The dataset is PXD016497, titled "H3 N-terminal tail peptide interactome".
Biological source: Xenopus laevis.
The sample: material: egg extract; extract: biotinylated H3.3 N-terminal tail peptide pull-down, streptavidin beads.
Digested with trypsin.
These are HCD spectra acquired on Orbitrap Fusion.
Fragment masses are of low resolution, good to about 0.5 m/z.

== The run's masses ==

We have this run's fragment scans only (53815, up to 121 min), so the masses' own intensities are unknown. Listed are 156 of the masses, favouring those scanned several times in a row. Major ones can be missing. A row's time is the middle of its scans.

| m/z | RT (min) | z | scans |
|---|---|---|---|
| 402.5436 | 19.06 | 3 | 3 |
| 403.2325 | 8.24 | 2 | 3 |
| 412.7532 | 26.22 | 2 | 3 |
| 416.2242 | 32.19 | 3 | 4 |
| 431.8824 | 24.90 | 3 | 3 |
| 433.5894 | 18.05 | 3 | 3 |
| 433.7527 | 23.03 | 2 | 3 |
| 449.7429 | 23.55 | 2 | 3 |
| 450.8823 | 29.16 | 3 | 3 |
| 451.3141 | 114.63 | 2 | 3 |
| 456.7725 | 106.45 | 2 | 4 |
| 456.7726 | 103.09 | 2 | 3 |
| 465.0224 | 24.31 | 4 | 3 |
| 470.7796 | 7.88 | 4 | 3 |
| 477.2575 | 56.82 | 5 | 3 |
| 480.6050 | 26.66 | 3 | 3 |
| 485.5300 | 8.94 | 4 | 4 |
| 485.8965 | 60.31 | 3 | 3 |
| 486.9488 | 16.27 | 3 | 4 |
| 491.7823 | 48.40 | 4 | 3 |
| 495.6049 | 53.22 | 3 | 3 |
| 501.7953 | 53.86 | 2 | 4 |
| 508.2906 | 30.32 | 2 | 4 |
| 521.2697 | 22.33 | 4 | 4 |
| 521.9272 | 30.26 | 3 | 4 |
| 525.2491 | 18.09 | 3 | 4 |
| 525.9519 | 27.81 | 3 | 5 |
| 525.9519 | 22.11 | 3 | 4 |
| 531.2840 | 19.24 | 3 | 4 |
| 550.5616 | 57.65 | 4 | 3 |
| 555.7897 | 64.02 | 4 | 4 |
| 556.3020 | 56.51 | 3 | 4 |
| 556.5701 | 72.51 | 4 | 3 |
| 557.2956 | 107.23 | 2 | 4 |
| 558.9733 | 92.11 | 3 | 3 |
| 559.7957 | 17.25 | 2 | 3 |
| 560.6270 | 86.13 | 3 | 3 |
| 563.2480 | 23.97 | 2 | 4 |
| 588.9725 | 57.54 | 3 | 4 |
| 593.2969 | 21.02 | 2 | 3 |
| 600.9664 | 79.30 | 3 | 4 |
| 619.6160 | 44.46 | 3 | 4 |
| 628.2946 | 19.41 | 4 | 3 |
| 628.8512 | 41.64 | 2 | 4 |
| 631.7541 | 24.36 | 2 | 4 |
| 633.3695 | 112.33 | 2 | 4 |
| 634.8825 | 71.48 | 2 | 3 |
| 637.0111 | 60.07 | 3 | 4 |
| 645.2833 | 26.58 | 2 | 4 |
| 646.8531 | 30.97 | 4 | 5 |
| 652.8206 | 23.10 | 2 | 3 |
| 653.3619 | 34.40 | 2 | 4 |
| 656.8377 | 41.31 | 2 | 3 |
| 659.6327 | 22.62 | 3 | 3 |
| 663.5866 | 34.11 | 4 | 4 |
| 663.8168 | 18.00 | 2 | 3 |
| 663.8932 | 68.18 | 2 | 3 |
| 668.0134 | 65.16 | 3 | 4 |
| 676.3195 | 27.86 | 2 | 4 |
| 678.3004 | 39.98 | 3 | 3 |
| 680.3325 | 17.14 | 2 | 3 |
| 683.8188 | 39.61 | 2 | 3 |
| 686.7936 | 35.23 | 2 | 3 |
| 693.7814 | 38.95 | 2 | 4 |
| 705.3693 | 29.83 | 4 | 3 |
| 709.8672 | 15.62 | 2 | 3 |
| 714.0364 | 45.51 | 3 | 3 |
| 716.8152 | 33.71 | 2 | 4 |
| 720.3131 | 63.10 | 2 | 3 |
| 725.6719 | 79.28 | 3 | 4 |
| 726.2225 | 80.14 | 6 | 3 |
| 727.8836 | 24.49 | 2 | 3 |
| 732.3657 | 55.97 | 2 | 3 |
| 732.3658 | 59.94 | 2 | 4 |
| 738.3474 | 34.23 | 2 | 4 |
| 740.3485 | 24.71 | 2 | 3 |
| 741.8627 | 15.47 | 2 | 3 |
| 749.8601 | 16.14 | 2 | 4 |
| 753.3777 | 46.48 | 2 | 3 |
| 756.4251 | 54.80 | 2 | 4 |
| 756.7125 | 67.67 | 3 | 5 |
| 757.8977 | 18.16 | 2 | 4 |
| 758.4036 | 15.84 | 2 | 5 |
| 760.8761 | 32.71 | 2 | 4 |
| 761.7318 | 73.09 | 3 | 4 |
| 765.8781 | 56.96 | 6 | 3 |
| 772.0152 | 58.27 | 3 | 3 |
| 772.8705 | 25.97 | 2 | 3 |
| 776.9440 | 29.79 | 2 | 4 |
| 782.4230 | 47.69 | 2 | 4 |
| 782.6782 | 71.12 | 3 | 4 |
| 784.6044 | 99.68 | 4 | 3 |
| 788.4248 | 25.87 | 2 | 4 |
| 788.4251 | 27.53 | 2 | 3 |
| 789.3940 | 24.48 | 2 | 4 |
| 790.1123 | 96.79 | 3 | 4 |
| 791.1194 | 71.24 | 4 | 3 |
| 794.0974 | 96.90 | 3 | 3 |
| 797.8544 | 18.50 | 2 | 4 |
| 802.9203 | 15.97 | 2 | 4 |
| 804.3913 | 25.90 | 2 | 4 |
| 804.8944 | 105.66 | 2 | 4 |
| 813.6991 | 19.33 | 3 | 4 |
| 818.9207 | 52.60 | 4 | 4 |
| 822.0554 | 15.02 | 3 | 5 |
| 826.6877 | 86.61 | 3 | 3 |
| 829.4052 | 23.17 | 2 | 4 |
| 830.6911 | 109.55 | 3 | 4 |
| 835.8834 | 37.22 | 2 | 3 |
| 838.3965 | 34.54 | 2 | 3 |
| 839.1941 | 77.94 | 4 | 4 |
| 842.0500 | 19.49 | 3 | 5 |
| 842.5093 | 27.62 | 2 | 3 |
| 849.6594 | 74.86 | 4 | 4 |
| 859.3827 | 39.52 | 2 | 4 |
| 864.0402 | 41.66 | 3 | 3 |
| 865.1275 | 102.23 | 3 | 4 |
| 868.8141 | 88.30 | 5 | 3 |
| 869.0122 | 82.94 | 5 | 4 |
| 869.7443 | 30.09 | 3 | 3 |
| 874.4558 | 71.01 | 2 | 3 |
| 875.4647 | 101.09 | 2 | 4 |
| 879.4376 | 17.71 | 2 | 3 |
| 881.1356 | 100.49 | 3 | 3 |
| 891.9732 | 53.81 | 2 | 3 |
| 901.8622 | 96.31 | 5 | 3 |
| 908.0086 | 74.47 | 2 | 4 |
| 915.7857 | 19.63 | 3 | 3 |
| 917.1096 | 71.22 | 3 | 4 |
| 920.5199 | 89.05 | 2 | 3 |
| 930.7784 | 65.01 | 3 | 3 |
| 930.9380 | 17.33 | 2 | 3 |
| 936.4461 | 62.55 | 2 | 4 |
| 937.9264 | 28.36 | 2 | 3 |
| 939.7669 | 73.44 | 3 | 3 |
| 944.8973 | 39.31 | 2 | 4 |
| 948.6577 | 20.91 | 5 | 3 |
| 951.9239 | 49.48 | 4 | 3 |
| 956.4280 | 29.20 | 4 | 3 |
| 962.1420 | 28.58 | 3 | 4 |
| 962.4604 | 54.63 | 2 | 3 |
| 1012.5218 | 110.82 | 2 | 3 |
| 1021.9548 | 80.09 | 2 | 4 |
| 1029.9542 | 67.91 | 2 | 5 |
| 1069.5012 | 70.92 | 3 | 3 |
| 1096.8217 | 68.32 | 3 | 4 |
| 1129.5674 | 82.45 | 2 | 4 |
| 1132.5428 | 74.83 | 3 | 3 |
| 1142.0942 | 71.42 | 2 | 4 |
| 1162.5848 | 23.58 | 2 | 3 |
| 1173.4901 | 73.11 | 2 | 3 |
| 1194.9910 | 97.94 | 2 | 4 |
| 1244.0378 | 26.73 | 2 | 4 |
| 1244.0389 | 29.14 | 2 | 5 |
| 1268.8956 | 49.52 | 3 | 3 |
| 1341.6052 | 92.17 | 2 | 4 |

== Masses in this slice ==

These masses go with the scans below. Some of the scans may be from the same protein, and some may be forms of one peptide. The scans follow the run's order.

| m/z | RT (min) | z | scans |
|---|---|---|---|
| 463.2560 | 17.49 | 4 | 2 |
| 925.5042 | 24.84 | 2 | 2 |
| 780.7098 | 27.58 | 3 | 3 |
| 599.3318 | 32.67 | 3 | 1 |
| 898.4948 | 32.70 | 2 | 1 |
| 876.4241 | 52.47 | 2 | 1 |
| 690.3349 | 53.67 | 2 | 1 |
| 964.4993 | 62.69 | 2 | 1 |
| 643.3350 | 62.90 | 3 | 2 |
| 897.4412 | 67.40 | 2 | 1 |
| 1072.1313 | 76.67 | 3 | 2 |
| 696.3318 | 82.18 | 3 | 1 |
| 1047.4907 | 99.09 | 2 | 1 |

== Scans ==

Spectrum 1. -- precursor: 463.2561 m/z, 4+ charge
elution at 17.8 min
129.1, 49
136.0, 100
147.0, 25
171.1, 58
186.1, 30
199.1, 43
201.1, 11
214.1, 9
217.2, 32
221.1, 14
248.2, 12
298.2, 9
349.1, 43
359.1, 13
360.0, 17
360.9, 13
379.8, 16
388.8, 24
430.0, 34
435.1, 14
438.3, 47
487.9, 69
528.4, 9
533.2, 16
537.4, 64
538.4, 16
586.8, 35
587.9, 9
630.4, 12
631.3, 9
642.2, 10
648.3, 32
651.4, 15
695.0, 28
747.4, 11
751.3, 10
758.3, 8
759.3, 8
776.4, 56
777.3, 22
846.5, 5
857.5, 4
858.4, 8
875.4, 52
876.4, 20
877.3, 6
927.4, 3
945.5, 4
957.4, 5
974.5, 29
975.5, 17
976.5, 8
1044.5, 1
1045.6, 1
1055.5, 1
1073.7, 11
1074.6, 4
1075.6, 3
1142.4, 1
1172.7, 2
Fragment ions: 147.0 y1, 248.2 y2, 533.2 y4, 648.3 y5, 776.4 y6, 388.8 y6^2, 875.4 y7, 974.5 y8, 487.9 y8^2, 1073.7 y9, 537.4 y9^2, 1172.7 y10, 586.8 y10^2, 651.4 y11^2, 695.0 y12^2, 751.3 y13^2, 221.1 b2, 349.1 b3, 129.1 y1-H2O, 359.1 y3-H2O, 758.3 y6-H2O, 857.5 y7-H2O, 528.4 y9-H2O^2, 438.3 y7^2 or b8^2, 136.0 immonium Y
What it could be: {"YGQISEVVVVKDRETK": "confident, 99%"}
Source protein: Cold-inducible RNA-binding protein B (cirbp-b, Q9DED4)

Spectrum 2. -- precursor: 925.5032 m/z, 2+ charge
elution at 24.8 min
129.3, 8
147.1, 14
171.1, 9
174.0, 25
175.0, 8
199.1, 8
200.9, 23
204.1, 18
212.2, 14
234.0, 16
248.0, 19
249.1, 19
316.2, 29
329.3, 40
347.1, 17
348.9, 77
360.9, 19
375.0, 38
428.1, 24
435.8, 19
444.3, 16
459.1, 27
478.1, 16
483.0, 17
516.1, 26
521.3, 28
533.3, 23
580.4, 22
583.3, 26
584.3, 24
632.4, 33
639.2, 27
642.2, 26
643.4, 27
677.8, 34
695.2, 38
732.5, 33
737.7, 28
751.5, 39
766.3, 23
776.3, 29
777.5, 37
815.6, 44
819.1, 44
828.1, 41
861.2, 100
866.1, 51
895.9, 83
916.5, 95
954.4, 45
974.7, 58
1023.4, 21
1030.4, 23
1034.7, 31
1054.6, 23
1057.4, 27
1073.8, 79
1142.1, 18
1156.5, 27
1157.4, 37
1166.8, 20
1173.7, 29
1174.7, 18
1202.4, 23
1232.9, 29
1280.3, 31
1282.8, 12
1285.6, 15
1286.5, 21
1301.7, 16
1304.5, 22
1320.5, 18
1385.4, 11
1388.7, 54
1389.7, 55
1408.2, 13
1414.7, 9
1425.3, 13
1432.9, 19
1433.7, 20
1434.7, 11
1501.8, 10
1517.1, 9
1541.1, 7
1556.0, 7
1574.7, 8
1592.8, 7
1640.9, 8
The same neutral mass as scan 1, in a different charge state, but 7 min later. The peaks in common include that scan's y1, y2, y4, y6, y8, y9, y12^2 and y13^2.
Fragment ions: 147.1 y1, 248.0 y2, 533.3 y4, 776.3 y6, 974.7 y8, 1073.8 y9, 1301.7 y11, 1388.7 y12, 695.2 y12^2, 1501.8 y13, 751.5 y13^2, 815.6 y14^2, 348.9 b3, 777.5 b7, 444.3 b4-H2O, 1057.4 b10-NH3, 521.3 a5, 1574.7 a14, 916.5 p-H2O^2, 1389.7 y12+i
What it could be: {"YGQISEVVVVKDRETK": "confident, 99%"}
Source protein: Cold-inducible RNA-binding protein B (cirbp-b, Q9DED4)

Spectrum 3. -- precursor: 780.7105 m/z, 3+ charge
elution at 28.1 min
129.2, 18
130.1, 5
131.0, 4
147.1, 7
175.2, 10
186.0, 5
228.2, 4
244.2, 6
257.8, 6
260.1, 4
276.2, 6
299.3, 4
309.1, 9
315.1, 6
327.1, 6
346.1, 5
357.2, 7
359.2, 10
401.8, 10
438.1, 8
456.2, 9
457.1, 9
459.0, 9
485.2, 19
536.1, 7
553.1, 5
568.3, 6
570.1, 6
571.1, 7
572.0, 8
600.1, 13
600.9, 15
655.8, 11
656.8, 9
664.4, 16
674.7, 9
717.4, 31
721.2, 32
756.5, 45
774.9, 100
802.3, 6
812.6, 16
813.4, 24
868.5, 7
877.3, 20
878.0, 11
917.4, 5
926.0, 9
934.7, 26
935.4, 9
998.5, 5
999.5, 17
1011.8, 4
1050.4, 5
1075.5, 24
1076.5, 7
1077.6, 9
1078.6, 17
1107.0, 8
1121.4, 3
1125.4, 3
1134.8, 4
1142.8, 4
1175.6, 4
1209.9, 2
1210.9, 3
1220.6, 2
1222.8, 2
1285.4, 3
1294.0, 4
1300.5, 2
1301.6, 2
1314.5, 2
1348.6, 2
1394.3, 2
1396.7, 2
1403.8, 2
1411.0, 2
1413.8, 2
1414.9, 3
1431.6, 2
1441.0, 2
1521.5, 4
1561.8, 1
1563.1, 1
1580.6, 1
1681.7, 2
Fragment ions: 175.2 y1, 359.2 y3, 459.0 y8^2, 664.4 y12^2, 721.2 y13^2, 756.5 y14^2, 877.3 y16^2, 934.7 y17^2, 999.5 y18^2, 1107.0 y21^2, 186.0 b2, 600.1 b12^2, 878.0 b17^2, 244.2 y2-H2O, 568.3 y5-H2O, 1125.4 y10-NH3, 327.1 b4-NH3, 456.2 b5-NH3, 570.1 b6-H2O, 655.8 y12-NH3^2 or y12-H2O^2, 774.9 p-H2O^3
What it could be: {"QGGTEDQLAIQGPEDNTARPSR": "confident, 99%"}
Source protein: Uncharacterized protein LOC495425 isoform X1 (mlf2.S, A0A8J0T501)

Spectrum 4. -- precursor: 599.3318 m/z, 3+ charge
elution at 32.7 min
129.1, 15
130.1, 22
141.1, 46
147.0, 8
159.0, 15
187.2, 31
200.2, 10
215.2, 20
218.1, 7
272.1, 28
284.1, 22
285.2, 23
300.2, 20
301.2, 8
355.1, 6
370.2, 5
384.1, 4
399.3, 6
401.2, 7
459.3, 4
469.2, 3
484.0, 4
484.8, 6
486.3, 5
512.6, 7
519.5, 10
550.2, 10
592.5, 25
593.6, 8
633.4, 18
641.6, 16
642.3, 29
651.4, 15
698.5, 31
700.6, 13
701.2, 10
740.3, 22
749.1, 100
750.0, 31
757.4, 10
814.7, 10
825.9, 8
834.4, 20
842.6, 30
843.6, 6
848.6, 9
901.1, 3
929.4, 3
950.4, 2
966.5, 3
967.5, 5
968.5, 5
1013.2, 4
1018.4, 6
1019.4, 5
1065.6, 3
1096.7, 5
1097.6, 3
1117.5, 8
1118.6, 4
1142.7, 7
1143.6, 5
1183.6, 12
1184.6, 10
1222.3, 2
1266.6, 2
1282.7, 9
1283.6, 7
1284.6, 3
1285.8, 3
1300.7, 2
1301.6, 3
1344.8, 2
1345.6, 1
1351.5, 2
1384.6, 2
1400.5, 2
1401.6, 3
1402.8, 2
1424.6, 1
Fragment ions: 147.0 y1, 218.1 y2, 355.1 y3, 469.2 y4, 967.5 y8, 1096.7 y9, 1183.6 y10, 592.5 y10^2, 1282.7 y11, 642.3 y11^2, 698.5 y12^2, 749.1 y13^2, 300.2 b2, 401.2 b3, 700.6 b6, 129.1 y1-H2O, 130.1 y1-NH3, 200.2 y2-H2O, 272.1 a2, 486.3 a4, 159.0 immonium W, 1097.6 y9+i, 1184.6 y10+i, 1283.6 y11+i
What it could be: {"LWTLVSEQTRLNHAK": "confident, 99%"}
Source protein: Large ribosomal subunit protein uL15 (rpl27a, P47830)

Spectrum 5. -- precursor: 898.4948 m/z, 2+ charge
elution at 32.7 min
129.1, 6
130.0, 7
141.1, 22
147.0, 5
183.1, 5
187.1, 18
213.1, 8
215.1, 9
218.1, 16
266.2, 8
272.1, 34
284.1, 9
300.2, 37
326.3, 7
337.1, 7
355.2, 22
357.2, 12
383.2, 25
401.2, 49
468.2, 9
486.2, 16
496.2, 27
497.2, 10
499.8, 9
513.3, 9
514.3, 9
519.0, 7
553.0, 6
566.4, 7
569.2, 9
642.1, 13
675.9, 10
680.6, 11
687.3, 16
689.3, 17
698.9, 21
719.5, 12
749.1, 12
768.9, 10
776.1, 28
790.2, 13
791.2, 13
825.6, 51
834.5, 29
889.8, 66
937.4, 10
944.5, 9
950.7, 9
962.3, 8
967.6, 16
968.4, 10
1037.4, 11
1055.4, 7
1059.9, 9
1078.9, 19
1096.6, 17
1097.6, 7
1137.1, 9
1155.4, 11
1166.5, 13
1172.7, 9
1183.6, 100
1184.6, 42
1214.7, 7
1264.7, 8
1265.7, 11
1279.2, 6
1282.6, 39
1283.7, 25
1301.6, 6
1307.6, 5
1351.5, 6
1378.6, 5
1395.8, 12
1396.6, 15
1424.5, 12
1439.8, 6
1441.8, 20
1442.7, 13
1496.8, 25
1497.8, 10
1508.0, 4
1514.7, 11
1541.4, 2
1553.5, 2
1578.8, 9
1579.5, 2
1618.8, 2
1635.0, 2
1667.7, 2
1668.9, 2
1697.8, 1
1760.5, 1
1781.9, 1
The same neutral mass as scan 4, at another charge and at about the same time. Recurring here: that scan's y3, y8, y9, y10, y11, y11^2, y12^2 and y13^2.
Fragment ions: 147.0 y1, 218.1 y2, 355.2 y3, 967.6 y8, 1096.6 y9, 1183.6 y10, 1282.6 y11, 642.1 y11^2, 1395.8 y12, 698.9 y12^2, 1496.8 y13, 749.1 y13^2, 300.2 b2, 401.2 b3, 514.3 b4, 1214.7 b10, 1441.8 b12, 1578.8 b13, 825.6 b14^2, 129.1 y1-H2O, 130.0 y1-NH3, 337.1 y3-H2O, 1264.7 y11-H2O, 1265.7 y11-NH3, 1378.6 y12-NH3, 383.2 b3-H2O, 272.1 a2, 486.2 a4, 889.8 p-H2O^2, 968.4 y8+i, 1097.6 y9+i, 1184.6 y10+i, 1283.7 y11+i, 1442.7 b12+i, 1497.8 y13+i
What it could be: {"LWTLVSEQTRLNHAK": "confident, 99%"}
Source protein: Large ribosomal subunit protein uL15 (rpl27a, P47830)

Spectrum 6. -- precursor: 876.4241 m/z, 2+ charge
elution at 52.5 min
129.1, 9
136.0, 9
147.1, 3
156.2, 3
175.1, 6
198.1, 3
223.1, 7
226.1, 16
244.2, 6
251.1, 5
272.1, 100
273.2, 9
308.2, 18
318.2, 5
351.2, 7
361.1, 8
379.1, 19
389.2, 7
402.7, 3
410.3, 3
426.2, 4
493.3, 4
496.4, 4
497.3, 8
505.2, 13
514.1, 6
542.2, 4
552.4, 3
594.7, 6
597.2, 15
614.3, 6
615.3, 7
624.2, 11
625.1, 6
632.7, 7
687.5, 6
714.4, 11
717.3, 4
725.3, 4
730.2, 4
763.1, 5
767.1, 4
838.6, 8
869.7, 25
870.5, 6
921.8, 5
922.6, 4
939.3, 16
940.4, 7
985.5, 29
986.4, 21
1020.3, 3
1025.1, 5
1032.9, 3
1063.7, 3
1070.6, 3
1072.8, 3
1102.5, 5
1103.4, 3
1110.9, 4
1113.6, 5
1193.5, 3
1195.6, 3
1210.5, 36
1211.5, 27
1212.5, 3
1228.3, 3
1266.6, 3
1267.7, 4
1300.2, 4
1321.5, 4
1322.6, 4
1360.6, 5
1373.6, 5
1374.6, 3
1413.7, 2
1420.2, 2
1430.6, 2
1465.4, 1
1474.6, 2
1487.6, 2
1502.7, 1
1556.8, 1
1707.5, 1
Fragment ions: 175.1 y1, 272.1 y2, 597.2 y5, 725.3 y6, 985.5 y8, 493.3 y8^2, 1113.6 y9, 1210.5 y10, 1373.6 y11, 687.5 y11^2, 251.1 b2, 308.2 b3, 379.1 b4, 542.2 b5, 1193.5 y10-NH3, 361.1 b4-H2O, 223.1 a2, 351.2 a4, 514.1 a5, 136.0 immonium Y, 986.4 y8+i, 1211.5 y10+i, 1374.6 y11+i
What it could be: {"SYGAYPQPYQPLDPR": "confident, 99%"}
Source protein: Protein transport protein sec16 (sec16a.S, A0A8J0TMI3)

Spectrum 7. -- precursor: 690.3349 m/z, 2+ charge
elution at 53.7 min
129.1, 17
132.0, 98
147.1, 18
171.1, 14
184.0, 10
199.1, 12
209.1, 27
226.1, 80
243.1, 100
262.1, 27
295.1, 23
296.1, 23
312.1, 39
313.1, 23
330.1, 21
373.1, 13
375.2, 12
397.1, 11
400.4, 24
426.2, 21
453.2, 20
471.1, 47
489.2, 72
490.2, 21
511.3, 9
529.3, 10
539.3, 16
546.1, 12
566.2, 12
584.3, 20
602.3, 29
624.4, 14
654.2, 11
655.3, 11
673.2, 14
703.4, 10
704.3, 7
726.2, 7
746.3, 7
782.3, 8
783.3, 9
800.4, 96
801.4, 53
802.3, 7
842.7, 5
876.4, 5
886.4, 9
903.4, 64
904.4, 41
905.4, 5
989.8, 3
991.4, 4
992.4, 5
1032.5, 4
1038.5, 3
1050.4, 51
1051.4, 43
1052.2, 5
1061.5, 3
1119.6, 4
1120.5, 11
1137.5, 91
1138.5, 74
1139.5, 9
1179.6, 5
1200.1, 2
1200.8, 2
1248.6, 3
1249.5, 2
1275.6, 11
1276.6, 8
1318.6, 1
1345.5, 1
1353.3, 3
Fragment ions: 147.1 y1, 262.1 y2, 375.2 y3, 489.2 y4, 602.3 y5, 703.4 y6, 800.4 y7, 903.4 y8, 1050.4 y9, 1137.5 y10, 243.1 b2, 330.1 b3, 129.1 y1-H2O, 584.3 y5-H2O, 782.3 y7-H2O, 783.3 y7-NH3, 886.4 y8-NH3, 1032.5 y9-H2O, 1119.6 y10-H2O, 1120.5 y10-NH3, 1248.6 y11-NH3, 624.4 y11-H2O^2, 226.1 b2-NH3, 312.1 b3-H2O, 490.2 y4+i, 801.4 y7+i, 904.4 y8+i, 1051.4 y9+i, 1138.5 y10+i, 1249.5 y11-NH3+i
What it could be: {"NQSFCPTINLDK": "confident, 99%"}
Source protein: Large ribosomal subunit protein uL15 (rpl27a, P47830)

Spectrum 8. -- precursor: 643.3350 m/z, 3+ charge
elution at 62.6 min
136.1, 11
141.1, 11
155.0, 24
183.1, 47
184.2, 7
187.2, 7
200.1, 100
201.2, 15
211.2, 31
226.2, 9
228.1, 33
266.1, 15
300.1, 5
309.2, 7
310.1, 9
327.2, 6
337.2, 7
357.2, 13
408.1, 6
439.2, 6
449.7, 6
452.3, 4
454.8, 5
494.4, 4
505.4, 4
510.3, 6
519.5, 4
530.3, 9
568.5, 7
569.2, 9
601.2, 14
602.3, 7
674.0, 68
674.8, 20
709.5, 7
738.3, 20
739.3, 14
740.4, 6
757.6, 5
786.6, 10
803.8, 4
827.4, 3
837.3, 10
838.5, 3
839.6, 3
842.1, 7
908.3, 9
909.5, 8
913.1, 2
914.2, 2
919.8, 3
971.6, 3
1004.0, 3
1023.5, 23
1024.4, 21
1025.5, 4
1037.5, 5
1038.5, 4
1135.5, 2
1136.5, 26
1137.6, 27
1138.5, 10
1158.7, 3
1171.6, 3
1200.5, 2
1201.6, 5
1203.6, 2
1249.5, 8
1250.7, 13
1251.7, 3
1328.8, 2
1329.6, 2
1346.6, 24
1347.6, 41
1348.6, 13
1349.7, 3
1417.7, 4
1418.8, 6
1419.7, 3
Fragment ions: 310.1 y2, 530.3 y4, 266.1 y4^2, 601.2 y5, 738.3 y6, 837.3 y7, 908.3 y8, 454.8 y8^2, 1023.5 y9, 1136.5 y10, 569.2 y10^2, 1249.5 y11, 1346.6 y12, 674.0 y12^2, 1417.7 y13, 709.5 y13^2, 786.6 y15^2, 228.1 b2, 357.2 b3, 211.2 b2-NH3, 200.1 a2, 136.1 immonium Y, 602.3 y5+i, 838.5 y7+i
What it could be: {"NLEGPAPIIDAVHAGYYK": "confident, 99%"}
Source protein: Large ribosomal subunit protein uL15 (rpl27a, P47830)

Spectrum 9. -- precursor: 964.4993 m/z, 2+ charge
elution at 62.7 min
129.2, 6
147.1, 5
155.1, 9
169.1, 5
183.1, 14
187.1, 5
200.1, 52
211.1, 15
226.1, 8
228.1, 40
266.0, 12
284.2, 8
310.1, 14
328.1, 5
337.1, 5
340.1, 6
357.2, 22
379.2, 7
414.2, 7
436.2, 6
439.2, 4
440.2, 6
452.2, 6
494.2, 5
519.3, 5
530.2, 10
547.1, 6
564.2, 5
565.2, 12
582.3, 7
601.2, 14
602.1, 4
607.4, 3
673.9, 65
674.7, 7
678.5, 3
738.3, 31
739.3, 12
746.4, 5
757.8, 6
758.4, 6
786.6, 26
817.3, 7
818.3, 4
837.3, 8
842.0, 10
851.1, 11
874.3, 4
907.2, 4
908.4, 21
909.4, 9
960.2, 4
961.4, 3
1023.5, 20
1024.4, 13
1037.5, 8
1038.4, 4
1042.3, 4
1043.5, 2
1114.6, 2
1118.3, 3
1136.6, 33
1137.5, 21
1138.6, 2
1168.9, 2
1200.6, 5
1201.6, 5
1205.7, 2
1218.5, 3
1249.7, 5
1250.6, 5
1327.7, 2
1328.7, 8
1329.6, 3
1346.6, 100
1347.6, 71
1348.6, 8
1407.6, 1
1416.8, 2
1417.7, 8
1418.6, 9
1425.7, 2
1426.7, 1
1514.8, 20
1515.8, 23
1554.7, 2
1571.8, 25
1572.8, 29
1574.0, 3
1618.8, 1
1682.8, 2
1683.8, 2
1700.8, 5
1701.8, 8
The same neutral mass as scan 8, at another charge and at about the same time. Recurring here: scan 8's y8, y9, y10, y11, y12, y12^2, y13 and y15^2.
Fragment ions: 147.1 y1, 310.1 y2, 530.2 y4, 601.2 y5, 738.3 y6, 837.3 y7, 908.4 y8, 1023.5 y9, 1136.6 y10, 1249.7 y11, 1346.6 y12, 673.9 y12^2, 1417.7 y13, 1514.8 y14, 757.8 y14^2, 1571.8 y15, 786.6 y15^2, 1700.8 y16, 851.1 y16^2, 228.1 b2, 357.2 b3, 414.2 b4, 582.3 b6, 1327.7 b13, 1618.8 b16, 1328.7 y12-H2O, 1682.8 y16-H2O, 1683.8 y16-NH3, 842.0 y16-H2O^2, 211.1 b2-NH3, 340.1 b3-NH3, 494.2 b5-NH3, 564.2 b6-H2O, 565.2 b6-NH3, 200.1 a2, 602.1 y5+i, 739.3 y6+i, 909.4 y8+i, 1024.4 y9+i, 1137.5 y10+i, 1347.6 y12+i, 1515.8 y14+i, 1572.8 y15+i
What it could be: {"NLEGPAPIIDAVHAGYYK": "confident, 99%"}
Source protein: Large ribosomal subunit protein uL15 (rpl27a, P47830)

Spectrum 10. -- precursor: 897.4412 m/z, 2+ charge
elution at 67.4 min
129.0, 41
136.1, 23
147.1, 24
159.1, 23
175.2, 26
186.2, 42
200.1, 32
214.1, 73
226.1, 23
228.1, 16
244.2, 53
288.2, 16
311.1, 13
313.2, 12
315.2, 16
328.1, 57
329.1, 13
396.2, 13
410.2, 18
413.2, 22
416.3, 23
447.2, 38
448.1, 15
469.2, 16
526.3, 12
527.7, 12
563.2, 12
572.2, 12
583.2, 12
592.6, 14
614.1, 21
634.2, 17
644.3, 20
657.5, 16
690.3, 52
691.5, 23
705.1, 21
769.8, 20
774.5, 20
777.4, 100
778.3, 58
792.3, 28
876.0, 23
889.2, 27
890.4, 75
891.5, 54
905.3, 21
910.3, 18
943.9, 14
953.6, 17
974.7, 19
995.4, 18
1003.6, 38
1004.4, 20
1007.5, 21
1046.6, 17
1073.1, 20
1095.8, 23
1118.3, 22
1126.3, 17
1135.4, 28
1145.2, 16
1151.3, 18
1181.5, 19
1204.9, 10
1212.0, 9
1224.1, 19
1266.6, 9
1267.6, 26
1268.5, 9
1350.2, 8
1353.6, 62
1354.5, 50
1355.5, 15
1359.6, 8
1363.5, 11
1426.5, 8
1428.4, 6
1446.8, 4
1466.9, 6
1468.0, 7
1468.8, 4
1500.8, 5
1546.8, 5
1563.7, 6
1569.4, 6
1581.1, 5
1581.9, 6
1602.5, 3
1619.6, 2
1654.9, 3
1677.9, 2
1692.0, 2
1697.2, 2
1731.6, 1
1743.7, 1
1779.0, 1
Fragment ions: 147.1 y1, 244.2 y2, 315.2 y3, 416.3 y4, 563.2 y5, 447.2 y8^2, 1007.5 y9, 1135.4 y10, 1266.6 y11, 1353.6 y12, 214.1 b2, 328.1 b3, 1118.3 b10, 129.0 y1-H2O, 226.1 y2-H2O, 1563.7 y14-NH3, 311.1 b3-NH3, 186.2 a2, 413.2 a4, 1619.6 a15, 889.2 p-NH3^2, 1354.5 y12+i
What it could be: {"NVNISMQDSELFTAPK": "confident, 99%"}
Source protein: Putative elongator complex protein 1 (elp1, Q2TAQ1)

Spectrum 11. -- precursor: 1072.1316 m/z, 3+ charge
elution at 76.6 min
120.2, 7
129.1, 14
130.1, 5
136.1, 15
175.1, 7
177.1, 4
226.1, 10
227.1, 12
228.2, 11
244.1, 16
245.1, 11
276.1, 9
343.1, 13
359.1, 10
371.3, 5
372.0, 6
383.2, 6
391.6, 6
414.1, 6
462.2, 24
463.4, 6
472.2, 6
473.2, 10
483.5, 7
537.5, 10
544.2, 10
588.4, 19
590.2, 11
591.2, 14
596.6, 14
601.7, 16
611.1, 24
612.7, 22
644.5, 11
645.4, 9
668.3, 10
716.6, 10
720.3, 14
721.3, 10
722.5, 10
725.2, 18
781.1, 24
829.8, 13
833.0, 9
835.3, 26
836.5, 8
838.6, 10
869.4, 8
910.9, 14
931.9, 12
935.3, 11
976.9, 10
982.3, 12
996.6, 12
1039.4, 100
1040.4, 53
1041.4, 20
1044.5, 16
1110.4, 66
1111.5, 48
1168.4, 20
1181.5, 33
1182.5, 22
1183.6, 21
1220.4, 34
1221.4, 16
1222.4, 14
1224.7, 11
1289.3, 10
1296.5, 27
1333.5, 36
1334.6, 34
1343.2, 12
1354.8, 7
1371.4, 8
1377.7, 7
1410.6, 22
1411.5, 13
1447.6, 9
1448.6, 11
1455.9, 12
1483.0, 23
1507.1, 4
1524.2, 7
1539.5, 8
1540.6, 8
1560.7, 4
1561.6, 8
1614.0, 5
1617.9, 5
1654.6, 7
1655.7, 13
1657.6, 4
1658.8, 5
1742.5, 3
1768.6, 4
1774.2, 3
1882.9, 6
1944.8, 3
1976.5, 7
Fragment ions: 175.1 y1, 276.1 y2, 462.2 y3, 591.2 y4, 720.3 y5, 835.3 y6, 982.3 y7, 1039.4 y8, 1110.4 y9, 1181.5 y10, 1296.5 y11, 1410.6 y12, 1539.5 y13, 1654.6 y14, 537.5 b9^2, 1220.4 b10, 1333.5 b11, 1447.6 b12, 1560.7 b13, 781.1 b13^2, 838.6 b14^2, 829.8 b14-NH3^2 or b14-H2O^2, 120.2 immonium F, 1040.4 y8+i, 1111.5 y9+i, 1182.5 y10+i, 1221.4 b10+i, 1334.6 b11+i, 1411.5 y12+i, 1540.6 y13+i
What it could be: {"TGDQEERQEFINLDENDAAGFDEEWTR": "confident, 99%"}
Source protein: Uncharacterized protein LOC495425 isoform X1 (mlf2.S, A0A8J0T501)

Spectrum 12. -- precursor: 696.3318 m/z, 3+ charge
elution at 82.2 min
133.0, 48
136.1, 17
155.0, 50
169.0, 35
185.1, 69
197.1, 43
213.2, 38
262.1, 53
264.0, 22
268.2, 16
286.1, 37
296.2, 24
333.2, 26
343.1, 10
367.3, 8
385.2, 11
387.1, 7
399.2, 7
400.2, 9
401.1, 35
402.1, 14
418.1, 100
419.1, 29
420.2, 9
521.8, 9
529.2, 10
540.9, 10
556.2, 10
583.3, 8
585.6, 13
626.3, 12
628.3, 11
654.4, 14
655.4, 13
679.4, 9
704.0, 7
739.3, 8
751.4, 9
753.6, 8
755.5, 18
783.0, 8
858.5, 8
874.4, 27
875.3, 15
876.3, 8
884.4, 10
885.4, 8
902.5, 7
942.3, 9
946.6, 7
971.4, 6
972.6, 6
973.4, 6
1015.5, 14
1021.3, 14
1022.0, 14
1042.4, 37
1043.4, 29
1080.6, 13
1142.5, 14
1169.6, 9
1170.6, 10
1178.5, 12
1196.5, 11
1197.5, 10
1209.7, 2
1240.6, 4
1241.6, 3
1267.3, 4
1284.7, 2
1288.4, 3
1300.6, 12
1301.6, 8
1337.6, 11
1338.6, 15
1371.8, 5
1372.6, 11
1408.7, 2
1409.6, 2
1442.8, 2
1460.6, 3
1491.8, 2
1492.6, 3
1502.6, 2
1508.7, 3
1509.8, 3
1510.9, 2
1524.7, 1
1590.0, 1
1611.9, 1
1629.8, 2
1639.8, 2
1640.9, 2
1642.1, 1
Fragment ions: 133.0 y1, 264.0 y2, 418.1 y4, 262.1 b2, 333.2 b3, 529.2 b5, 628.3 b6, 751.4 b14^2, 884.4 b17^2, 400.2 y4-H2O, 401.1 y4-NH3, 739.3 y8-H2O, 583.3 b11-H2O^2, 419.1 y4+i
What it could be: {"FNAPVVPSSFHFGNPAPGMN": "probable, 90%"}
Source protein: a variant or close relative of Importin 7 L homeolog (ipo7.L, O42480)

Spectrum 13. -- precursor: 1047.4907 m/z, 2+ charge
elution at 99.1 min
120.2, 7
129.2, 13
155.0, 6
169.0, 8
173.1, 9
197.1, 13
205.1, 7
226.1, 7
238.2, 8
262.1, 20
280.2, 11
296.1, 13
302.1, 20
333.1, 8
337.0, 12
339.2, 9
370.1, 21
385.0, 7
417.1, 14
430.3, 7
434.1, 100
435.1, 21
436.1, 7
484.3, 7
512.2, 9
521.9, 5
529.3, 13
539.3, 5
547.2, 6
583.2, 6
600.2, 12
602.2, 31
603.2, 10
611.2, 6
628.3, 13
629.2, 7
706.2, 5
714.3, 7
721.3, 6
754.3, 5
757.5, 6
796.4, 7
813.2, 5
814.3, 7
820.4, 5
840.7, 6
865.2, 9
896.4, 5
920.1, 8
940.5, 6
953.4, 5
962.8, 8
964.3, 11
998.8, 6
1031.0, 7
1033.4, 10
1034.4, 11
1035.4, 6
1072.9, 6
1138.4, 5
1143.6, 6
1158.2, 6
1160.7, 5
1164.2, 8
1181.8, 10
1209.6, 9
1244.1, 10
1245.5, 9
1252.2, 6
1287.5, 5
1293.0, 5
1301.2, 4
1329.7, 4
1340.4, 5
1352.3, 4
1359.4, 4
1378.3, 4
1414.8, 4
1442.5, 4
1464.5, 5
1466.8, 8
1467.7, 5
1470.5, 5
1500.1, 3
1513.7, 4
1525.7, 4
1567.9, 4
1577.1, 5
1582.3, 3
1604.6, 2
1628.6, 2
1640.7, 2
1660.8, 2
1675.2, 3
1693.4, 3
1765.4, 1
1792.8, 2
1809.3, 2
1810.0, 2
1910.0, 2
Fragment ions: 280.2 y2, 337.0 y3, 434.1 y4, 602.2 y6, 1034.4 y10, 1466.8 y14, 262.1 b2, 333.1 b3, 430.3 b4, 529.3 b5, 628.3 b6, 1660.8 b16, 417.1 y4-NH3, 512.2 b5-NH3, 611.2 b6-NH3, 896.4 b9-NH3, 435.1 y4+i, 603.2 y6+i, 1035.4 y10+i, 1467.7 y14+i
What it could be: {"FNAPVVPSTFNFGNPAPGM[Oxidation]N": "confident, 99%"}
Source protein: Importin 7 L homeolog (ipo7.L, O42480)

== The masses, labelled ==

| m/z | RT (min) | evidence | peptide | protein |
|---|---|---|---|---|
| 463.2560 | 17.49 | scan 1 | YGQISEVVVVKDRETK | cirbp-b |
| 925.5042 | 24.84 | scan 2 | YGQISEVVVVKDRETK | cirbp-b |
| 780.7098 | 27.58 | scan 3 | QGGTEDQLAIQGPEDNTARPSR | mlf2.S |
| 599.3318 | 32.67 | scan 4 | LWTLVSEQTRLNHAK | rpl27a |
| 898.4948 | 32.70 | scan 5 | LWTLVSEQTRLNHAK | rpl27a |
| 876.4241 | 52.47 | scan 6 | SYGAYPQPYQPLDPR | sec16a.S |
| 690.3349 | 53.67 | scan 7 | NQSFCPTINLDK | rpl27a |
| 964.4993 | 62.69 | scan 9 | NLEGPAPIIDAVHAGYYK | rpl27a |
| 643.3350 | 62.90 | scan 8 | NLEGPAPIIDAVHAGYYK | rpl27a |
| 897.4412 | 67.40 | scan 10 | NVNISMQDSELFTAPK | elp1 |
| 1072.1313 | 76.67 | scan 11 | TGDQEERQEFINLDENDAAGFDEEWTR | mlf2.S |
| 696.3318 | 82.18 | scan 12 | FNAPVVPSSFHFGNPAPGMN | a variant or close relative of ipo7.L |
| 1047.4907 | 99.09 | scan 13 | FNAPVVPSTFNFGNPAPGM[Oxidation]N | ipo7.L |

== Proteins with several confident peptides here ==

- Scans 3 and 11: 2 peptides of Uncharacterized protein LOC495425 isoform X1 (mlf2.S, A0A8J0T501). These scans cover residues 197-223 and 239-260 of its 264 residues.
- Scans 4, 5, 7, 8 and 9: 3 peptides of Large ribosomal subunit protein uL15 (rpl27a, P47830). These scans cover residues 66-110 of its 148 residues.
- Scans 12 and 13: 2 peptides of Importin 7 L homeolog (ipo7.L, O42480) or of its close relatives.